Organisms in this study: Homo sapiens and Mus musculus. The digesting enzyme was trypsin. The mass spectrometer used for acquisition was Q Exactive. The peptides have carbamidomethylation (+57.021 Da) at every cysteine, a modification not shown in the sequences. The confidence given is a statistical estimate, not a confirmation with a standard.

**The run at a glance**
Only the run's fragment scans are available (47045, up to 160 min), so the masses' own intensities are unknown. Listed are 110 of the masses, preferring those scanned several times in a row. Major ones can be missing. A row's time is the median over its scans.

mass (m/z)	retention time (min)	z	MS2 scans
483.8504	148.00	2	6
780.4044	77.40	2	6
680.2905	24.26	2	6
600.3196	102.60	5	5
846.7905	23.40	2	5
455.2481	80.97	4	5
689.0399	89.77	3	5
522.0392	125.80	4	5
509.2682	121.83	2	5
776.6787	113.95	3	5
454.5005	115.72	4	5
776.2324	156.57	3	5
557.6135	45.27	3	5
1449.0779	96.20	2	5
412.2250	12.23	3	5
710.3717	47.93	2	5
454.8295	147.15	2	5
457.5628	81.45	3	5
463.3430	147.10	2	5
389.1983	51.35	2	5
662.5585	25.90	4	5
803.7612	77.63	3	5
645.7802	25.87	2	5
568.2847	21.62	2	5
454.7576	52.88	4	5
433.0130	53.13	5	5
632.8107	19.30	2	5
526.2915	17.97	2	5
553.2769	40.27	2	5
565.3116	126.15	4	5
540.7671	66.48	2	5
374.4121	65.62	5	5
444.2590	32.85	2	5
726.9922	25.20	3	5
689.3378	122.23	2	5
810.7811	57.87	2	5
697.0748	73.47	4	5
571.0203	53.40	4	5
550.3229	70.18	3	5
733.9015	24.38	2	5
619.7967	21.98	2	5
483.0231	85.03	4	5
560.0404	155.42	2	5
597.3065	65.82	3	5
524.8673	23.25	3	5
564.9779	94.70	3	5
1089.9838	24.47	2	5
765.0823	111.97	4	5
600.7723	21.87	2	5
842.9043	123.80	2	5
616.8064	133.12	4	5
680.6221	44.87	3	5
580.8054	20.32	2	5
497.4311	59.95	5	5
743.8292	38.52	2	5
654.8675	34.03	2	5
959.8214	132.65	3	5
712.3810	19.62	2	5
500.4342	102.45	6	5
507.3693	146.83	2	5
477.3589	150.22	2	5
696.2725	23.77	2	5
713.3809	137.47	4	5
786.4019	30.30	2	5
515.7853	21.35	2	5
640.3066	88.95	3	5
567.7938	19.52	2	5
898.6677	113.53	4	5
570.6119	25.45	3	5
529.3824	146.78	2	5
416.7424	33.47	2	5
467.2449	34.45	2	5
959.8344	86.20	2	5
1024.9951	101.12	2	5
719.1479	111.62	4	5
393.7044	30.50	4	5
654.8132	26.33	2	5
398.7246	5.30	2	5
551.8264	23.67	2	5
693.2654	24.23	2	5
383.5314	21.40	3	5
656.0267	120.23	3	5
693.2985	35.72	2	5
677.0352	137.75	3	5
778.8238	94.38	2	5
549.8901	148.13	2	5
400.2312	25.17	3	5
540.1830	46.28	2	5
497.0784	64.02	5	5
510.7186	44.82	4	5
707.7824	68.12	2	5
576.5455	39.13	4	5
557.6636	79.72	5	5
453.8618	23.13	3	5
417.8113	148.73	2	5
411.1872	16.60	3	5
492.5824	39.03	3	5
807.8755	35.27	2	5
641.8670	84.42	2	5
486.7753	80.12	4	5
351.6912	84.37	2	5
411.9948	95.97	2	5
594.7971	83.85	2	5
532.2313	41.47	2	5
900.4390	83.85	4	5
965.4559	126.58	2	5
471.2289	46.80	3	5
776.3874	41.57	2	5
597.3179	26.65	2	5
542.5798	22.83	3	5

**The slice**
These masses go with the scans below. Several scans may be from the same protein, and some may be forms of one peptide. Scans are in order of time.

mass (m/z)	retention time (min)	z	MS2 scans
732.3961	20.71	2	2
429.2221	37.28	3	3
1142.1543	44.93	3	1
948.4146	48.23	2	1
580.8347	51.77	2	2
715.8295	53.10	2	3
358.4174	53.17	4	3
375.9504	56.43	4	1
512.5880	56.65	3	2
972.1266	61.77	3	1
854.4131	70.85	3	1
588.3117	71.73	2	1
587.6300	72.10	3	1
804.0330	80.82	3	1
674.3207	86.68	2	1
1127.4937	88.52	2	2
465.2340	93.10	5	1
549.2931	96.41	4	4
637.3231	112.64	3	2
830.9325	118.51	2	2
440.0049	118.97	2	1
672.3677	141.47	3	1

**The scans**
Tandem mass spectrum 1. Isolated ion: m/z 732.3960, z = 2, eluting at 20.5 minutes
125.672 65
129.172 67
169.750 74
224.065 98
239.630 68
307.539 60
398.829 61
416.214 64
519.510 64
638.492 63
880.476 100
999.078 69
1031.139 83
Proposed peptide: TKGEPAPPPGKAGEK
P(correct): 60%
From: Zinc finger CCCH domain-containing protein 18 (ZC3H18, Q86VM9), if the peptide is right
Labelled peaks: 416.21 b4, 880.48 y9

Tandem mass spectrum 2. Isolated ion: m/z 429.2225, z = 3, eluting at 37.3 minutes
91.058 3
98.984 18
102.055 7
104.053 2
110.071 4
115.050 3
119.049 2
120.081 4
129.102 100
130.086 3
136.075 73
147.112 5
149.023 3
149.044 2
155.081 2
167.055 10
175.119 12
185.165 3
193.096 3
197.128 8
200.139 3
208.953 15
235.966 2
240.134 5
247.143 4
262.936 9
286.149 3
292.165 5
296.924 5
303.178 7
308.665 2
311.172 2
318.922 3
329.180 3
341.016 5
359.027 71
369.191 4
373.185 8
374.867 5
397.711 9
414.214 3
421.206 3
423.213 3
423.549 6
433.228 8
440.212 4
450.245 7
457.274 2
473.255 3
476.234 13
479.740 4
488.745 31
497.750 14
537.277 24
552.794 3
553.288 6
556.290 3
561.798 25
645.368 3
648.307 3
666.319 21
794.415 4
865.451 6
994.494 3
Proposed peptide: YKEAKESFQR
P(correct): 99%
From: Pre-mRNA-processing factor 40 homolog A (PRPF40A, O75400)
Labelled peaks: 102.06 imm. E, 120.08 imm. F, 136.08 imm. Y, 175.12 y1, 200.14 int(AK), 286.15 y2-NH3, 292.17 b2, 303.18 y2, 311.17 int(KEA-H2O), 329.18 int(KEA), 374.87 y9 3+, 397.71 y6 2+, 421.21 b3, 423.55 parent-NH3 3+, 433.23 y7 2+, 450.25 y3, 457.27 int(KEAK), 488.75 y8-H2O 2+, 497.75 y8 2+, 537.28 y4, 552.79 y9-H2O 2+, 553.29 y9-NH3 2+, 561.80 y9 2+, 648.31 y5-H2O, 666.32 y5, 794.42 y6, 865.45 y7, 994.49 y8

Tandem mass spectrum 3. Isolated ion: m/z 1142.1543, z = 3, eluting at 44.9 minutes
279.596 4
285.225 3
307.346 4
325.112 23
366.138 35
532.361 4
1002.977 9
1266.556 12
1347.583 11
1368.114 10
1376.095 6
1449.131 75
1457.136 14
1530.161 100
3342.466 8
Proposed peptide: no confident match

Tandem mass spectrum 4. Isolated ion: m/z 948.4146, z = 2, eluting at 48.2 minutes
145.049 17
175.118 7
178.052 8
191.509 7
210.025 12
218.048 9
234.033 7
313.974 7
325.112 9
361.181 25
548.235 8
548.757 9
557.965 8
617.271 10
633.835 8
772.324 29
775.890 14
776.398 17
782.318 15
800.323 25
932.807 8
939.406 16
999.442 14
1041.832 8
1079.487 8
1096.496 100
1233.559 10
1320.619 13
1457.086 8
Proposed peptide: VSEMESHPPSQGPGDGER
P(correct): 90%
From: Pre-mRNA-processing factor 40 homolog A (PRPF40A, O75400)
Labelled peaks: 175.12 y1, 361.18 y3, 548.76 y11 2+, 772.32 a7, 782.32 b7-H2O, 800.32 b7, 939.41 parent-H2O 2+, 999.44 y10, 1079.49 y11-NH3, 1096.50 y11, 1233.56 y12

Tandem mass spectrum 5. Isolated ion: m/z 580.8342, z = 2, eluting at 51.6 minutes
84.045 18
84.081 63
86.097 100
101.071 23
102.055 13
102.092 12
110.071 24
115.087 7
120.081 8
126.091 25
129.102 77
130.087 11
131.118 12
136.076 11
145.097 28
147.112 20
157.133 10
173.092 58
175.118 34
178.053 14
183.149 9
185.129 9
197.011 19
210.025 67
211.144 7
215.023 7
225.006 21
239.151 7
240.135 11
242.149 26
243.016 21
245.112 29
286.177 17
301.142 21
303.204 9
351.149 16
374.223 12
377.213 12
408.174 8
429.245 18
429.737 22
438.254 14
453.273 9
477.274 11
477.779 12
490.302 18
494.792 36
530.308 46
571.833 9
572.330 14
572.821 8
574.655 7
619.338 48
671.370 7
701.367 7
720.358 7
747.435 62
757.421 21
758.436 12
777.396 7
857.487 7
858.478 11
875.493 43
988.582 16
Proposed peptide: TALQKEITTR
P(correct): 99%
From: Epithelial cell adhesion molecule (EPCAM, P16422)
Labelled peaks: 84.05 imm. E-H2O, 84.08 imm. K-NH3, 86.10 imm. L/I, 101.07 imm. Q, 102.06 imm. E, 145.10 a2, 157.13 int(AL-CO), 173.09 b2, 175.12 y1, 185.13 int(AL), 242.15 int(LQ), 286.18 b3, 374.22 y6 2+, 377.21 y3, 429.25 y7-H2O 2+, 429.74 y7-NH3 2+, 438.25 y7 2+, 490.30 y4, 494.79 y8 2+, 530.31 y9 2+, 571.83 parent-H2O 2+, 572.33 parent-NH3 2+, 619.34 y5, 671.37 b6, 747.44 y6, 857.49 y7-H2O, 858.48 y7-NH3, 875.49 y7, 988.58 y8

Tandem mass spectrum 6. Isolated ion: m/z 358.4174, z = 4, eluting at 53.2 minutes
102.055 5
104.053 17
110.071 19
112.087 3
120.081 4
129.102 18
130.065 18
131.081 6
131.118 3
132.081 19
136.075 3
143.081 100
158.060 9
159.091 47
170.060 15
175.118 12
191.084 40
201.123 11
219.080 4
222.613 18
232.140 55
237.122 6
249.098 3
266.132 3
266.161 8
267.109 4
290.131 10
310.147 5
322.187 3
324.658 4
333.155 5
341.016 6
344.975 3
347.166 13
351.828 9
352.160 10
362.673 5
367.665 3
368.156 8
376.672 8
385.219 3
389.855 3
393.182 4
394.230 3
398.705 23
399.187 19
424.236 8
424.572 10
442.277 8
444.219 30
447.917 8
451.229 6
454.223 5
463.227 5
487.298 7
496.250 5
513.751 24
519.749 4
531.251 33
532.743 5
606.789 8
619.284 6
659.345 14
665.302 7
Proposed peptide: SMWTEHKSPDGR
P(correct): 99%
From: Pre-mRNA-processing factor 40 homolog A (PRPF40A, O75400)
Labelled peaks: 102.06 imm. E, 104.05 imm. M, 110.07 imm. H, 112.09 imm. R-NH3, 159.09 imm. W, 175.12 y1, 191.08 a2, 219.08 b2, 222.61 y4 2+, 232.14 y2, 249.10 int(EH-H2O), 266.13 y5 2+, 266.16 int(HK), 267.11 int(EH), 347.17 y3, 368.16 int(TEH), 398.71 y7 2+, 444.22 y4, 454.22 y8-H2O 2+, 463.23 y8 2+, 496.25 int(TEHK), 513.75 y9 2+, 531.25 y5, 606.79 y10 2+, 659.35 y6

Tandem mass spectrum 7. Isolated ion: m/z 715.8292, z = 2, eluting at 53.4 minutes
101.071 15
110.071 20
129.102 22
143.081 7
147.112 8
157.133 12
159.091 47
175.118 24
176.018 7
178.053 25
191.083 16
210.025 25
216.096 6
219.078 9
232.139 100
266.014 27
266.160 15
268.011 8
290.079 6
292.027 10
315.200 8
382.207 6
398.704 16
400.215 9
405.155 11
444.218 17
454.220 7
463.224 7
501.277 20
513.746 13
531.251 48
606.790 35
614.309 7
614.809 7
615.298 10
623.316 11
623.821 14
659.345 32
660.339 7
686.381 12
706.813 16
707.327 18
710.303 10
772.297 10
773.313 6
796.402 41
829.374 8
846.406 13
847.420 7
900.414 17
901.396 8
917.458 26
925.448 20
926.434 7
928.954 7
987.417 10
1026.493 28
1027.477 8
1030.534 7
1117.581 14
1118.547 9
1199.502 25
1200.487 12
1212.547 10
Same neutral mass as scan 6, in a different charge state and at about the same time. Shared peaks include that scan's y2, y4, y5, y6, y7 2+, y8 2+, y9 2+ and y10 2+.
Proposed peptide: SMWTEHKSPDGR
P(correct): 99%
From: Pre-mRNA-processing factor 40 homolog A (PRPF40A, O75400)
Labelled peaks: 110.07 imm. H, 159.09 imm. W, 175.12 y1, 191.08 a2, 219.08 b2, 232.14 y2, 266.16 int(HK), 398.70 y7 2+, 405.16 b3, 444.22 y4, 454.22 y8-H2O 2+, 463.22 y8 2+, 513.75 y9 2+, 531.25 y5, 606.79 y10 2+, 659.35 y6, 706.81 parent-H2O 2+, 772.30 b6, 796.40 y7, 900.41 b7, 925.45 y8, 987.42 b8, 1026.49 y9, 1199.50 b10

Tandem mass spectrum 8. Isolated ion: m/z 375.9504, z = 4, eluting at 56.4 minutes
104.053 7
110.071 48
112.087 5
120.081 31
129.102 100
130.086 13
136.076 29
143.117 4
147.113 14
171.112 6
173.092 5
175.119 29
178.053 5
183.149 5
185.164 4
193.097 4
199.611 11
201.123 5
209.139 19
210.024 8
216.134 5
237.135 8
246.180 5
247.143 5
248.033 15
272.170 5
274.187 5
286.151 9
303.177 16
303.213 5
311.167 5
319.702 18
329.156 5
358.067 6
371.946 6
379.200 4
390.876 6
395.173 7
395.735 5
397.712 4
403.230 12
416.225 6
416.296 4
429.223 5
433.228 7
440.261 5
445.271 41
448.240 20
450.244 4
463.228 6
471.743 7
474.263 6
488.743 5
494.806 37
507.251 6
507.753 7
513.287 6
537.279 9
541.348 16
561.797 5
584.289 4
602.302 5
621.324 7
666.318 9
Compared with scan 2, the neutral mass is about 215.13 Da heavier. The peaks in common include scan 2's y1, y2, y3, y4, y5, y6 2+, y7 2+ and y9 2+.
Proposed peptide: SKYKEAKESFQR
P(correct): 99%
From: Pre-mRNA-processing factor 40 homolog A (PRPF40A, O75400)
Labelled peaks: 112.09 imm. R-NH3, 120.08 imm. F, 136.08 imm. Y, 175.12 y1, 216.13 b2, 286.15 y2-NH3, 303.18 y2, 379.20 b3, 397.71 y6 2+, 429.22 y10 3+, 433.23 y7 2+, 450.24 y3, 488.74 y8-H2O 2+, 537.28 y4, 561.80 y9 2+, 666.32 y5

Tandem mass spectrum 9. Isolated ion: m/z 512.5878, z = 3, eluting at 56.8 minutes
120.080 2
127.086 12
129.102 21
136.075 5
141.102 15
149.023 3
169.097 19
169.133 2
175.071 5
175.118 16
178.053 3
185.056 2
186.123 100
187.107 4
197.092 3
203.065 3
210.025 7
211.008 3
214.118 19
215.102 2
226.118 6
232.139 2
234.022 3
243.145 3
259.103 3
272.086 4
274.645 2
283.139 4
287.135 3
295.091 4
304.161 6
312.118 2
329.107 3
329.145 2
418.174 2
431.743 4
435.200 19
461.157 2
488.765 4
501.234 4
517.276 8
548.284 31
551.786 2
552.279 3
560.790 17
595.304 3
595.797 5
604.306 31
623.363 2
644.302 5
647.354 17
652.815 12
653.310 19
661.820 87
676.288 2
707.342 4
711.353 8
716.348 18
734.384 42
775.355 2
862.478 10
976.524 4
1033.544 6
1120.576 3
Proposed peptide: NVDSSGNKSVLMER
P(correct): 99%
From: Scaffold attachment factor B1 (SAFB, Q15424)
Labelled peaks: 169.10 int(SV-H2O), 175.07 int(SS), 175.12 y1, 185.06 int(DS-H2O), 186.12 a2, 187.11 int(SV), 197.09 b2-NH3, 203.07 int(DS), 214.12 b2, 215.10 int(VD), 243.15 int(NK), 259.10 int(SGN), 274.65 y4 2+, 287.14 y2-NH3, 304.16 y2, 312.12 b3-NH3, 329.15 b3, 418.17 y3-NH3, 431.74 y7 2+, 435.20 y3, 488.77 y8 2+, 517.28 y9 2+, 548.28 y4, 551.79 y10-H2O 2+, 552.28 y10-NH3 2+, 560.79 y10 2+, 595.30 y11-H2O 2+, 595.80 y11-NH3 2+, 604.31 y11 2+, 647.35 y5, 652.82 y12-H2O 2+, 653.31 y12-NH3 2+, 661.82 y12 2+, 711.35 y13 2+, 734.38 y6, 862.48 y7, 976.52 y8, 1033.54 y9, 1120.58 y10

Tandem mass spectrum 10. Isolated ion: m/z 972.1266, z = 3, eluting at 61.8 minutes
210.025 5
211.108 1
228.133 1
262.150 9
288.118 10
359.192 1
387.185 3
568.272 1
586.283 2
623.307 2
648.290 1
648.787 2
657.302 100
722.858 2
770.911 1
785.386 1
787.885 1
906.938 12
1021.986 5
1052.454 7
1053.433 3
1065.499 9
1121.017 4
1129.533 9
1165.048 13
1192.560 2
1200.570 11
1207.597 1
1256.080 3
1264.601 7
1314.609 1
Proposed peptide: SAEVQAAQSTEPAAEAGAPEGEGHRGGPPR
P(correct): 90%
From: Zinc finger protein 696 (ZNF696, Q9H7X3)
Labelled peaks: 228.13 int(VQ), 288.12 b3, 359.19 a4, 387.19 b4, 568.27 b6-H2O, 586.28 b6, 623.31 y12 2+, 722.86 y15 2+, 785.39 b8, 906.94 y19 2+, 1021.99 y21 2+, 1065.50 y22 2+, 1121.02 y23-NH3 2+, 1129.53 y23 2+, 1165.05 y24 2+, 1200.57 y25 2+, 1256.08 y26-NH3 2+, 1264.60 y26 2+

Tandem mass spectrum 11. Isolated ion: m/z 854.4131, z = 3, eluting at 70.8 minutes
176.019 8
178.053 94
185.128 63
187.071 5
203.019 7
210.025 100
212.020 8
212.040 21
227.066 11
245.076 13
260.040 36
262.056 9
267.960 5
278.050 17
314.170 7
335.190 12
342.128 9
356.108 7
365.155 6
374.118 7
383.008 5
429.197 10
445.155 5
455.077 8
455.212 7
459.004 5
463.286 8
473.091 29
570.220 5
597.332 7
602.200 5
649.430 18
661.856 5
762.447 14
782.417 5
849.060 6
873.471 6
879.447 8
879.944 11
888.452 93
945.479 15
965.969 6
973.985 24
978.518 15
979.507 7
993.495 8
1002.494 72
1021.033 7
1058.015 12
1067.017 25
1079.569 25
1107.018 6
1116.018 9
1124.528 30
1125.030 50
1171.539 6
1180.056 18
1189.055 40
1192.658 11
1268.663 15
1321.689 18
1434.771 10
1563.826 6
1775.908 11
Proposed peptide: AIEDEGGNPDEIEITSEGNKKTSK
P(correct): 99%
From: Scaffold attachment factor B1 (SAFB, Q15424)
Labelled peaks: 185.13 b2, 187.07 int(EG), 227.07 int(ED-H2O), 245.08 int(ED), 314.17 b3, 335.19 y3, 342.13 int(PDE), 356.11 int(EDE-H2O), 374.12 int(EDE), 429.20 b4, 455.21 int(PDEI), 463.29 y4, 762.45 y7, 782.42 y14 2+, 873.47 y8-H2O, 879.45 y16-H2O 2+, 879.94 y16-NH3 2+, 888.45 y16 2+, 945.48 y17 2+, 973.99 y18 2+, 978.52 y9, 993.50 y19-H2O 2+, 1002.49 y19 2+, 1058.02 y20-H2O 2+, 1067.02 y20 2+, 1079.57 y10, 1116.02 y21-NH3 2+, 1124.53 y21 2+, 1125.03 y21 2+ M+1, 1180.06 y22-H2O 2+, 1189.06 y22 2+, 1192.66 y11, 1321.69 y12, 1434.77 y13, 1563.83 y14, 1775.91 y16

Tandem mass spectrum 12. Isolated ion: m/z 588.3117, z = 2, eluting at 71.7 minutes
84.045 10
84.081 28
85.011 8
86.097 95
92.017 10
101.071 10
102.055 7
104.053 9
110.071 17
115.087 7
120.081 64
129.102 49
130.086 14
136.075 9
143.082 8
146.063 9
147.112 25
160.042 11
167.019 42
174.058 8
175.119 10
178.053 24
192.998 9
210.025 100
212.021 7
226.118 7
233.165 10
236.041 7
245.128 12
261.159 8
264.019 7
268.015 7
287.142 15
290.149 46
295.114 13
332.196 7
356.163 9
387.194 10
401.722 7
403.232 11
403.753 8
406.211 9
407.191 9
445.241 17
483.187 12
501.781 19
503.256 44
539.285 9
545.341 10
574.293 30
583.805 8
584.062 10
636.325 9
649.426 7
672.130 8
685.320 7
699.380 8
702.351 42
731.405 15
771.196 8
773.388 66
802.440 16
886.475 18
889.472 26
Proposed peptide: AAFLAQAPSGSR
P(correct): 99%
From: Zinc finger protein 696 (ZNF696, Q9H7X3)
Labelled peaks: 84.05 imm. Q-NH3, 86.10 imm. L/I, 101.07 imm. Q, 115.09 a2, 120.08 imm. F, 143.08 b2, 175.12 y1, 233.17 int(FL-CO), 261.16 int(FL), 290.15 b3, 332.20 int(AFL), 387.19 y8 2+, 403.23 b4, 503.26 y5, 574.29 y6, 685.32 y7-NH3, 702.35 y7, 773.39 y8, 886.48 y9

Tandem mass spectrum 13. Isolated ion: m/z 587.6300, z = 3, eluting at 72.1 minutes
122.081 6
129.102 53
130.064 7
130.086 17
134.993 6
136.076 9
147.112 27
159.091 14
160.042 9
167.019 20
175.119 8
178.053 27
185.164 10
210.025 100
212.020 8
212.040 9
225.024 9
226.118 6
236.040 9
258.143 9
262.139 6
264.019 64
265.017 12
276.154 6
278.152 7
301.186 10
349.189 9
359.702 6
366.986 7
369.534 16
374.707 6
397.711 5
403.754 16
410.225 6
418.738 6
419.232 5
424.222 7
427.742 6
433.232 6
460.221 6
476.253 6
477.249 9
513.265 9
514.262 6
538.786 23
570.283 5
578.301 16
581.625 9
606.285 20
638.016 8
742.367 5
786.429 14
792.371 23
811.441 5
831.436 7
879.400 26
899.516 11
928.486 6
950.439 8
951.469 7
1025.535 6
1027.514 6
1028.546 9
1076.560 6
Proposed peptide: EKRVPSNASWEQAMK
P(correct): 99%
From: Pre-mRNA-processing factor 40 homolog A (PRPF40A, O75400)
Labelled peaks: 129.10 y1-H2O, 130.09 y1-NH3, 147.11 y1, 159.09 imm. W, 258.14 b2, 278.15 y2, 349.19 y3, 397.71 b7-NH3 2+, 433.23 b8-NH3 2+, 460.22 y4-NH3, 476.25 b9-H2O 2+, 477.25 y4, 578.30 b10 2+, 581.63 parent-H2O 3+, 606.29 y5, 742.37 b13 2+, 792.37 y6, 811.44 b7, 879.40 y7, 950.44 y8

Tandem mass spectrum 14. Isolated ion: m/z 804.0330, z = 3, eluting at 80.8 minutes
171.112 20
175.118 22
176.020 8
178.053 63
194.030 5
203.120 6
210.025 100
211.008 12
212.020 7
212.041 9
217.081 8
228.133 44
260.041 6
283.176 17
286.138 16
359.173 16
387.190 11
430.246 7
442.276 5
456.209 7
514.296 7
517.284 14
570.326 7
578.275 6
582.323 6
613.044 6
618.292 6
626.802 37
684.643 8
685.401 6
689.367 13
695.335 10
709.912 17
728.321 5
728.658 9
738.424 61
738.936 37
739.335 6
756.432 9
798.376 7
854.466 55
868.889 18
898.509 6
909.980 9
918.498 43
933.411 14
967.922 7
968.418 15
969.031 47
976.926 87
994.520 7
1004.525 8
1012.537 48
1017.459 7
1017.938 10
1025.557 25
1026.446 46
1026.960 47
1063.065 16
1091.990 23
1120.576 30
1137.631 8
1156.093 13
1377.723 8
Proposed peptide: GGLMVSEMESHPPSQGPGDGERR
P(correct): 90%
From: Pre-mRNA-processing factor 40 homolog A (PRPF40A, O75400)
Labelled peaks: 175.12 y1, 228.13 b3, 359.17 b4, 517.28 y4, 578.28 y11 2+, 618.29 y12-NH3 2+, 626.80 y12 2+, 695.34 y13 2+, 728.32 y20 3+, 728.66 y20 3+ M+1, 868.89 y16 2+, 933.41 y17 2+, 967.92 y18-H2O 2+, 968.42 y18-NH3 2+, 976.93 y18 2+, 1017.46 y19-H2O 2+, 1017.94 y19-NH3 2+, 1091.99 y20 2+

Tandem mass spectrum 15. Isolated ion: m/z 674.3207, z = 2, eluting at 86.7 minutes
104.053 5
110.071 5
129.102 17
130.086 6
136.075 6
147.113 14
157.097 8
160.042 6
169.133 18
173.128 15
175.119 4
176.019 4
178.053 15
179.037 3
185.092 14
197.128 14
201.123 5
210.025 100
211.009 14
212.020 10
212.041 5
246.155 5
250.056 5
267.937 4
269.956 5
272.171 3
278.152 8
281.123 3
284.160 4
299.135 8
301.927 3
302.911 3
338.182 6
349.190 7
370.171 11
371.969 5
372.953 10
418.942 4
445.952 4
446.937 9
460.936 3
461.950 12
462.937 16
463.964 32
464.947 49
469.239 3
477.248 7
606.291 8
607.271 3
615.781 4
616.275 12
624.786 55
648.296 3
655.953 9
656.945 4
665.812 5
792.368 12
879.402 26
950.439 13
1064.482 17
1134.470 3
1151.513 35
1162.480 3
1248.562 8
Compared with scan 13, the neutral mass is about 413.24 Da lighter. The peaks in common include scan 13's y1, y2, y3, y4, y5, y6, y7 and y8.
Proposed peptide: VPSNASWEQAMK
P(correct): 99%
From: Pre-mRNA-processing factor 40 homolog A (PRPF40A, O75400) (or a close relative)
Labelled peaks: 104.05 imm. M, 129.10 y1-H2O, 130.09 y1-NH3, 147.11 y1, 169.13 a2, 197.13 b2, 278.15 y2, 281.12 int(PSN-H2O), 284.16 b3, 299.14 int(PSN), 349.19 y3, 370.17 int(PSNA), 469.24 b5, 477.25 y4, 606.29 y5, 615.78 y11-H2O 2+, 616.28 y11-NH3 2+, 624.79 y11 2+, 665.81 parent-NH3 2+, 792.37 y6, 879.40 y7, 950.44 y8, 1064.48 y9, 1151.51 y10, 1248.56 y11

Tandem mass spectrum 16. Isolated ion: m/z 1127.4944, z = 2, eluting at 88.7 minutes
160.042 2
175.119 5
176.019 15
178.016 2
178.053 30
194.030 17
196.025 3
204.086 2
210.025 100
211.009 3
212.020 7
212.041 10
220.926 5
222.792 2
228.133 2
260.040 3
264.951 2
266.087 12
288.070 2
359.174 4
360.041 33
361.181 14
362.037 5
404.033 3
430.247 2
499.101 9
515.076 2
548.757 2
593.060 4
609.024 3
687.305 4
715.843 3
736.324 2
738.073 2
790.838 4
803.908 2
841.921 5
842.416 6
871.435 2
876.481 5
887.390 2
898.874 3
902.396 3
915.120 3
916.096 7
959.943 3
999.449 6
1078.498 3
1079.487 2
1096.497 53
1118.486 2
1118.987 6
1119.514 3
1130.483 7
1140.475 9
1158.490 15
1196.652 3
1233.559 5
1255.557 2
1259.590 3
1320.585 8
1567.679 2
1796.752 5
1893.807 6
Compared with scan 14, the neutral mass is about 156.10 Da lighter. The peaks in common include that scan's b3, b4 and y1. Moved by the same mass, divided by the ion's charge: scan 14's y4 to 361.18 (y3 here), y12 2+ to 548.76 (y11 2+ here), y16 2+ to 790.84 (y15 2+ here), y18 2+ to 898.87 (y17 2+ here).
Proposed peptide: GGLMVSEMESHPPSQGPGDGER
P(correct): 99%
From: Pre-mRNA-processing factor 40 homolog A (PRPF40A, O75400)
Labelled peaks: 175.12 y1, 228.13 b3, 359.17 b4, 361.18 y3, 548.76 y11 2+, 687.31 y7, 790.84 y15 2+, 898.87 y17 2+, 902.40 y9, 999.45 y10, 1078.50 y11-H2O, 1079.49 y11-NH3, 1096.50 y11, 1118.49 parent-H2O 2+, 1118.99 parent-NH3 2+, 1140.48 b11-H2O, 1158.49 b11, 1233.56 y12, 1255.56 b12, 1320.59 y13, 1567.68 b15, 1796.75 y17, 1893.81 b19

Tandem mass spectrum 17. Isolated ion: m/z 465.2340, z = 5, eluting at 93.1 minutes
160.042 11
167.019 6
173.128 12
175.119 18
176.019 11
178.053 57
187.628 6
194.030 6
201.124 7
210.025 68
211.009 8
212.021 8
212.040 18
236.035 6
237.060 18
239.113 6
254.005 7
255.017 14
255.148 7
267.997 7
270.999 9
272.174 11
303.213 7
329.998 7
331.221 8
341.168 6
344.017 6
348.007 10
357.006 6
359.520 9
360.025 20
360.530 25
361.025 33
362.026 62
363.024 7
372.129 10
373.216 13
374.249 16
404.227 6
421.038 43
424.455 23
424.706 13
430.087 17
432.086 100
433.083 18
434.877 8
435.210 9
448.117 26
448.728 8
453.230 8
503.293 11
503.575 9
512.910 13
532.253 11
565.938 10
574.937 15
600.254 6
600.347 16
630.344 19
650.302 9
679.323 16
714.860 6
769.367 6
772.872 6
Proposed peptide: RPYDLDRRDDAYWPEAKR
P(correct): 90%
From: Scaffold attachment factor B1 (SAFB, Q15424)
Labelled peaks: 175.12 y1, 187.63 y3 2+, 303.21 y2, 374.25 y3, 434.88 b10 3+, 435.21 b10 3+ M+1, 503.29 y4, 512.91 b12 3+, 532.25 b4, 574.94 b13 3+, 600.35 y5, 650.30 b15 3+

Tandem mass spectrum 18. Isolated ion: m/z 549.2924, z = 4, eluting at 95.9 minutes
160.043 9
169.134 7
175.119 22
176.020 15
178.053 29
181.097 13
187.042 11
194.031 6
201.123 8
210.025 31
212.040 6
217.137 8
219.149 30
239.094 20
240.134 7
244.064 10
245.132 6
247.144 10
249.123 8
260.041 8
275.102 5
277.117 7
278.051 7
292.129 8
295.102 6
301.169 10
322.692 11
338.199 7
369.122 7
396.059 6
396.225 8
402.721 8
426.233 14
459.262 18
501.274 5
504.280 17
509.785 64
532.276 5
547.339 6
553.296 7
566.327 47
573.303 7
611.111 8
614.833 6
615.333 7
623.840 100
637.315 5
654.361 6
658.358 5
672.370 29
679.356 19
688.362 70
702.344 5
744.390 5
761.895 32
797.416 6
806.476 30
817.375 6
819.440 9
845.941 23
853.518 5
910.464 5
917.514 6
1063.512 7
Proposed peptide: FVKEPAFEDITLESERKR
P(correct): 99%
From: Pre-mRNA-processing factor 40 homolog A (PRPF40A, O75400)
Labelled peaks: 175.12 y1, 219.15 a2, 247.14 b2, 249.12 int(FE-CO), 277.12 int(FE), 301.17 b5 2+, 338.20 y5 2+, 402.72 y6 2+, 426.23 int(KEPA), 459.26 y7 2+, 501.27 y8-NH3 2+, 504.28 b4, 509.79 y8 2+, 566.33 y9 2+, 614.83 y10-H2O 2+, 615.33 y10-NH3 2+, 623.84 y10 2+, 654.36 b6-H2O, 658.36 y5-NH3, 672.37 b6, 679.36 y11-H2O 2+, 688.36 y11 2+, 761.90 y12 2+, 797.42 y13 2+, 819.44 b7, 845.94 y14 2+, 910.46 y15 2+, 917.51 y7, 1063.51 b9

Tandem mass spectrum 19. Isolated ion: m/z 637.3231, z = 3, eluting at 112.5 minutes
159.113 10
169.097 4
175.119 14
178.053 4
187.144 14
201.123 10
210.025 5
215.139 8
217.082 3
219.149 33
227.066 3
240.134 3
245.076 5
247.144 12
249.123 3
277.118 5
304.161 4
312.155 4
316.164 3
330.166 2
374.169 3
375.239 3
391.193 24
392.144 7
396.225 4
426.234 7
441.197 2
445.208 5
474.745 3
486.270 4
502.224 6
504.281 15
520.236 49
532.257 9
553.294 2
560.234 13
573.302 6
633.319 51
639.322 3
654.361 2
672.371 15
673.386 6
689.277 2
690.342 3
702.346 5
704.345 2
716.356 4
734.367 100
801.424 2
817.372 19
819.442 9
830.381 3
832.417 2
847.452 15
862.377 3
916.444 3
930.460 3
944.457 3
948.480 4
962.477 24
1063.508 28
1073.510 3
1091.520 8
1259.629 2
Relative to scan 18, this peptide measures about 284.19 Da lighter. The peaks in common include scan 18's b2, b4, b6, b7, b9 and y1. Moved by the same mass: that scan's y7 to 633.32 (y5 here).
Proposed peptide: FVKEPAFEDITLESER
P(correct): 99%
From: Pre-mRNA-processing factor 40 homolog A (PRPF40A, O75400)
Labelled peaks: 169.10 int(PA), 175.12 y1, 187.14 int(IT-CO), 215.14 int(IT), 217.08 int(ES), 219.15 a2, 227.07 int(ED-H2O), 245.08 int(ED), 247.14 b2, 249.12 int(FE-CO), 277.12 int(FE), 304.16 y2, 312.16 int(DIT-H2O), 316.16 int(PAF), 330.17 int(DIT), 374.17 y3-NH3, 375.24 b3, 391.19 y3, 392.14 int(FED), 426.23 int(KEPA), 445.21 int(EPAF), 474.75 b8 2+, 486.27 b4-H2O, 502.22 y4-H2O, 504.28 b4, 520.24 y4, 532.26 b9 2+, 560.23 int(PAFED), 633.32 y5, 639.32 b11 2+, 654.36 b6-H2O, 672.37 b6, 716.36 y6-H2O, 734.37 y6, 801.42 b7-H2O, 819.44 b7, 832.42 y14 2+, 847.45 y7, 948.48 b8, 962.48 y8, 1063.51 b9, 1073.51 y9-H2O, 1091.52 y9, 1259.63 b11-H2O

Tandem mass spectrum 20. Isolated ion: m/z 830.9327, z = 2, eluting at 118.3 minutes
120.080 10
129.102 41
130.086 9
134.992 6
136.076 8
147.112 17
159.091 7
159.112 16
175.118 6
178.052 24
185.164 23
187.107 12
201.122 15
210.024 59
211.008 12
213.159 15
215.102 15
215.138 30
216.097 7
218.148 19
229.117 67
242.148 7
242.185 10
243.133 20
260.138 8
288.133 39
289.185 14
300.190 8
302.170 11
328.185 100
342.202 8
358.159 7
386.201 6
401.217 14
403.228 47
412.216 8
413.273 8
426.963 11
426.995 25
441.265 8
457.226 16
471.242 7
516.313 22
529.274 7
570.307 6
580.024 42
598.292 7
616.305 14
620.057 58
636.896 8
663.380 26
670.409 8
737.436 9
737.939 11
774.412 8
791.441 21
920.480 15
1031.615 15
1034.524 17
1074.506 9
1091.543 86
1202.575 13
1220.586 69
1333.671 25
Proposed peptide: unidentified

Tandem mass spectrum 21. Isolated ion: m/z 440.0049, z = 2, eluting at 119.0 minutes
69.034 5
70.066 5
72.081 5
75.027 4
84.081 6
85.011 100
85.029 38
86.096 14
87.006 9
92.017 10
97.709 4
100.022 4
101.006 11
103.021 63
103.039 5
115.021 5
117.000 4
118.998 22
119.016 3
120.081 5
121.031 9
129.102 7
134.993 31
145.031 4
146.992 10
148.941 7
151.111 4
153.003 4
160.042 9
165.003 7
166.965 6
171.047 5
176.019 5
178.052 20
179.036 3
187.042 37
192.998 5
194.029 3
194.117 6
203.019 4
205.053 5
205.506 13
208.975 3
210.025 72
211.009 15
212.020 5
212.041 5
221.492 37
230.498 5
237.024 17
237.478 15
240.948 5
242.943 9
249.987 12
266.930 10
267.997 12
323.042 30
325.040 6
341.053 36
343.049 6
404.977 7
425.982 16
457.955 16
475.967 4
Proposed peptide: unidentified

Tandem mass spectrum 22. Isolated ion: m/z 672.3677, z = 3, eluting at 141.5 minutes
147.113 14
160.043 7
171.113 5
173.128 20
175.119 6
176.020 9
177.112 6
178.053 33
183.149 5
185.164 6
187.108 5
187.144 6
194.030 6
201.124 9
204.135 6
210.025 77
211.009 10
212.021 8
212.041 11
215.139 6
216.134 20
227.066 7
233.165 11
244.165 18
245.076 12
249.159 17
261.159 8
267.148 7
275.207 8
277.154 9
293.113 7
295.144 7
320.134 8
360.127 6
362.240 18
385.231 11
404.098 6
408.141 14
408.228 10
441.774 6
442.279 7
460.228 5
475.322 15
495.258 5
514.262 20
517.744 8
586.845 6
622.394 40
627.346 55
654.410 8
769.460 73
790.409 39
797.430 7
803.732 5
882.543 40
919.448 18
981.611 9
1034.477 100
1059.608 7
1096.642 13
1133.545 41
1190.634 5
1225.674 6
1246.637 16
Proposed peptide: DRLEIYEDVLFFLSKK
P(correct): 99%
From: Pre-mRNA-processing factor 40 homolog A (PRPF40A, O75400)
Labelled peaks: 147.11 y1, 173.13 int(LS-CO), 201.12 int(LS), 216.13 int(SK), 227.07 int(ED-H2O), 233.17 int(LF-CO), 245.08 int(ED), 249.16 int(IY-CO), 261.16 int(LF), 267.15 int(FF-CO), 275.21 y2, 277.15 int(IY), 293.11 int(YE), 295.14 int(FF), 362.24 y3, 385.23 y6 2+, 408.14 int(YED), 408.23 int(LFF), 441.77 y7 2+, 460.23 b7 2+, 475.32 y4, 495.26 int(FFLS), 514.26 b4, 517.74 b8 2+, 622.39 y5, 627.35 b5, 769.46 y6, 790.41 b6, 882.54 y7, 919.45 b7, 981.61 y8, 1034.48 b8, 1096.64 y9, 1133.55 b9, 1225.67 y10, 1246.64 b10

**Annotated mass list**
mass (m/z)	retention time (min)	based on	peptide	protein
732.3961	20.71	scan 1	TKGEPAPPPGKAGEK (uncertain)	ZC3H18, if the peptide is right
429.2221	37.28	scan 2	YKEAKESFQR	PRPF40A
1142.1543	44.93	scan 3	unlabelled	-
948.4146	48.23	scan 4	VSEMESHPPSQGPGDGER	PRPF40A
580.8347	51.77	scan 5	TALQKEITTR	EPCAM
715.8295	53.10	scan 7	SMWTEHKSPDGR	PRPF40A
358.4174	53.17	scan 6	SMWTEHKSPDGR	PRPF40A
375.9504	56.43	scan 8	SKYKEAKESFQR	PRPF40A
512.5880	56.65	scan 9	NVDSSGNKSVLMER	SAFB
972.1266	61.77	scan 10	SAEVQAAQSTEPAAEAGAPEGEGHRGGPPR	ZNF696
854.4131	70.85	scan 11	AIEDEGGNPDEIEITSEGNKKTSK	SAFB
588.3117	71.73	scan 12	AAFLAQAPSGSR	ZNF696
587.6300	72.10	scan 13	EKRVPSNASWEQAMK	PRPF40A
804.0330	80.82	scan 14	GGLMVSEMESHPPSQGPGDGERR	PRPF40A
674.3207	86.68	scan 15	VPSNASWEQAMK	PRPF40A (or a close relative)
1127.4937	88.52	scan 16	GGLMVSEMESHPPSQGPGDGER	PRPF40A
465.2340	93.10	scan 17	RPYDLDRRDDAYWPEAKR	SAFB
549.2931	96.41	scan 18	FVKEPAFEDITLESERKR	PRPF40A
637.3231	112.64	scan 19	FVKEPAFEDITLESER	PRPF40A
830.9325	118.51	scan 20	unlabelled	-
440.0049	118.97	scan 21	unlabelled	-
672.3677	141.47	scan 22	DRLEIYEDVLFFLSKK	PRPF40A

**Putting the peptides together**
- Scans 2, 4, 6, 7, 8, 13, 14, 15, 16, 18, 19 and 22: 11 peptides of Pre-mRNA-processing factor 40 homolog A (PRPF40A, O75400). These scans cover residues 10-32, 144-155, 406-420, 458-469, 503-518 and 774-791 of its 957 residues. 1 of the peptides could also come from a close relative.
- Scans 9, 11 and 17: 3 peptides of Scaffold attachment factor B1 (SAFB, Q15424). These scans cover residues 47-60, 64-87 and 712-729 of its 915 residues.
- Scans 10 and 12: 2 peptides of Zinc finger protein 696 (ZNF696, Q9H7X3). These scans cover residues 25-66 of its 374 residues.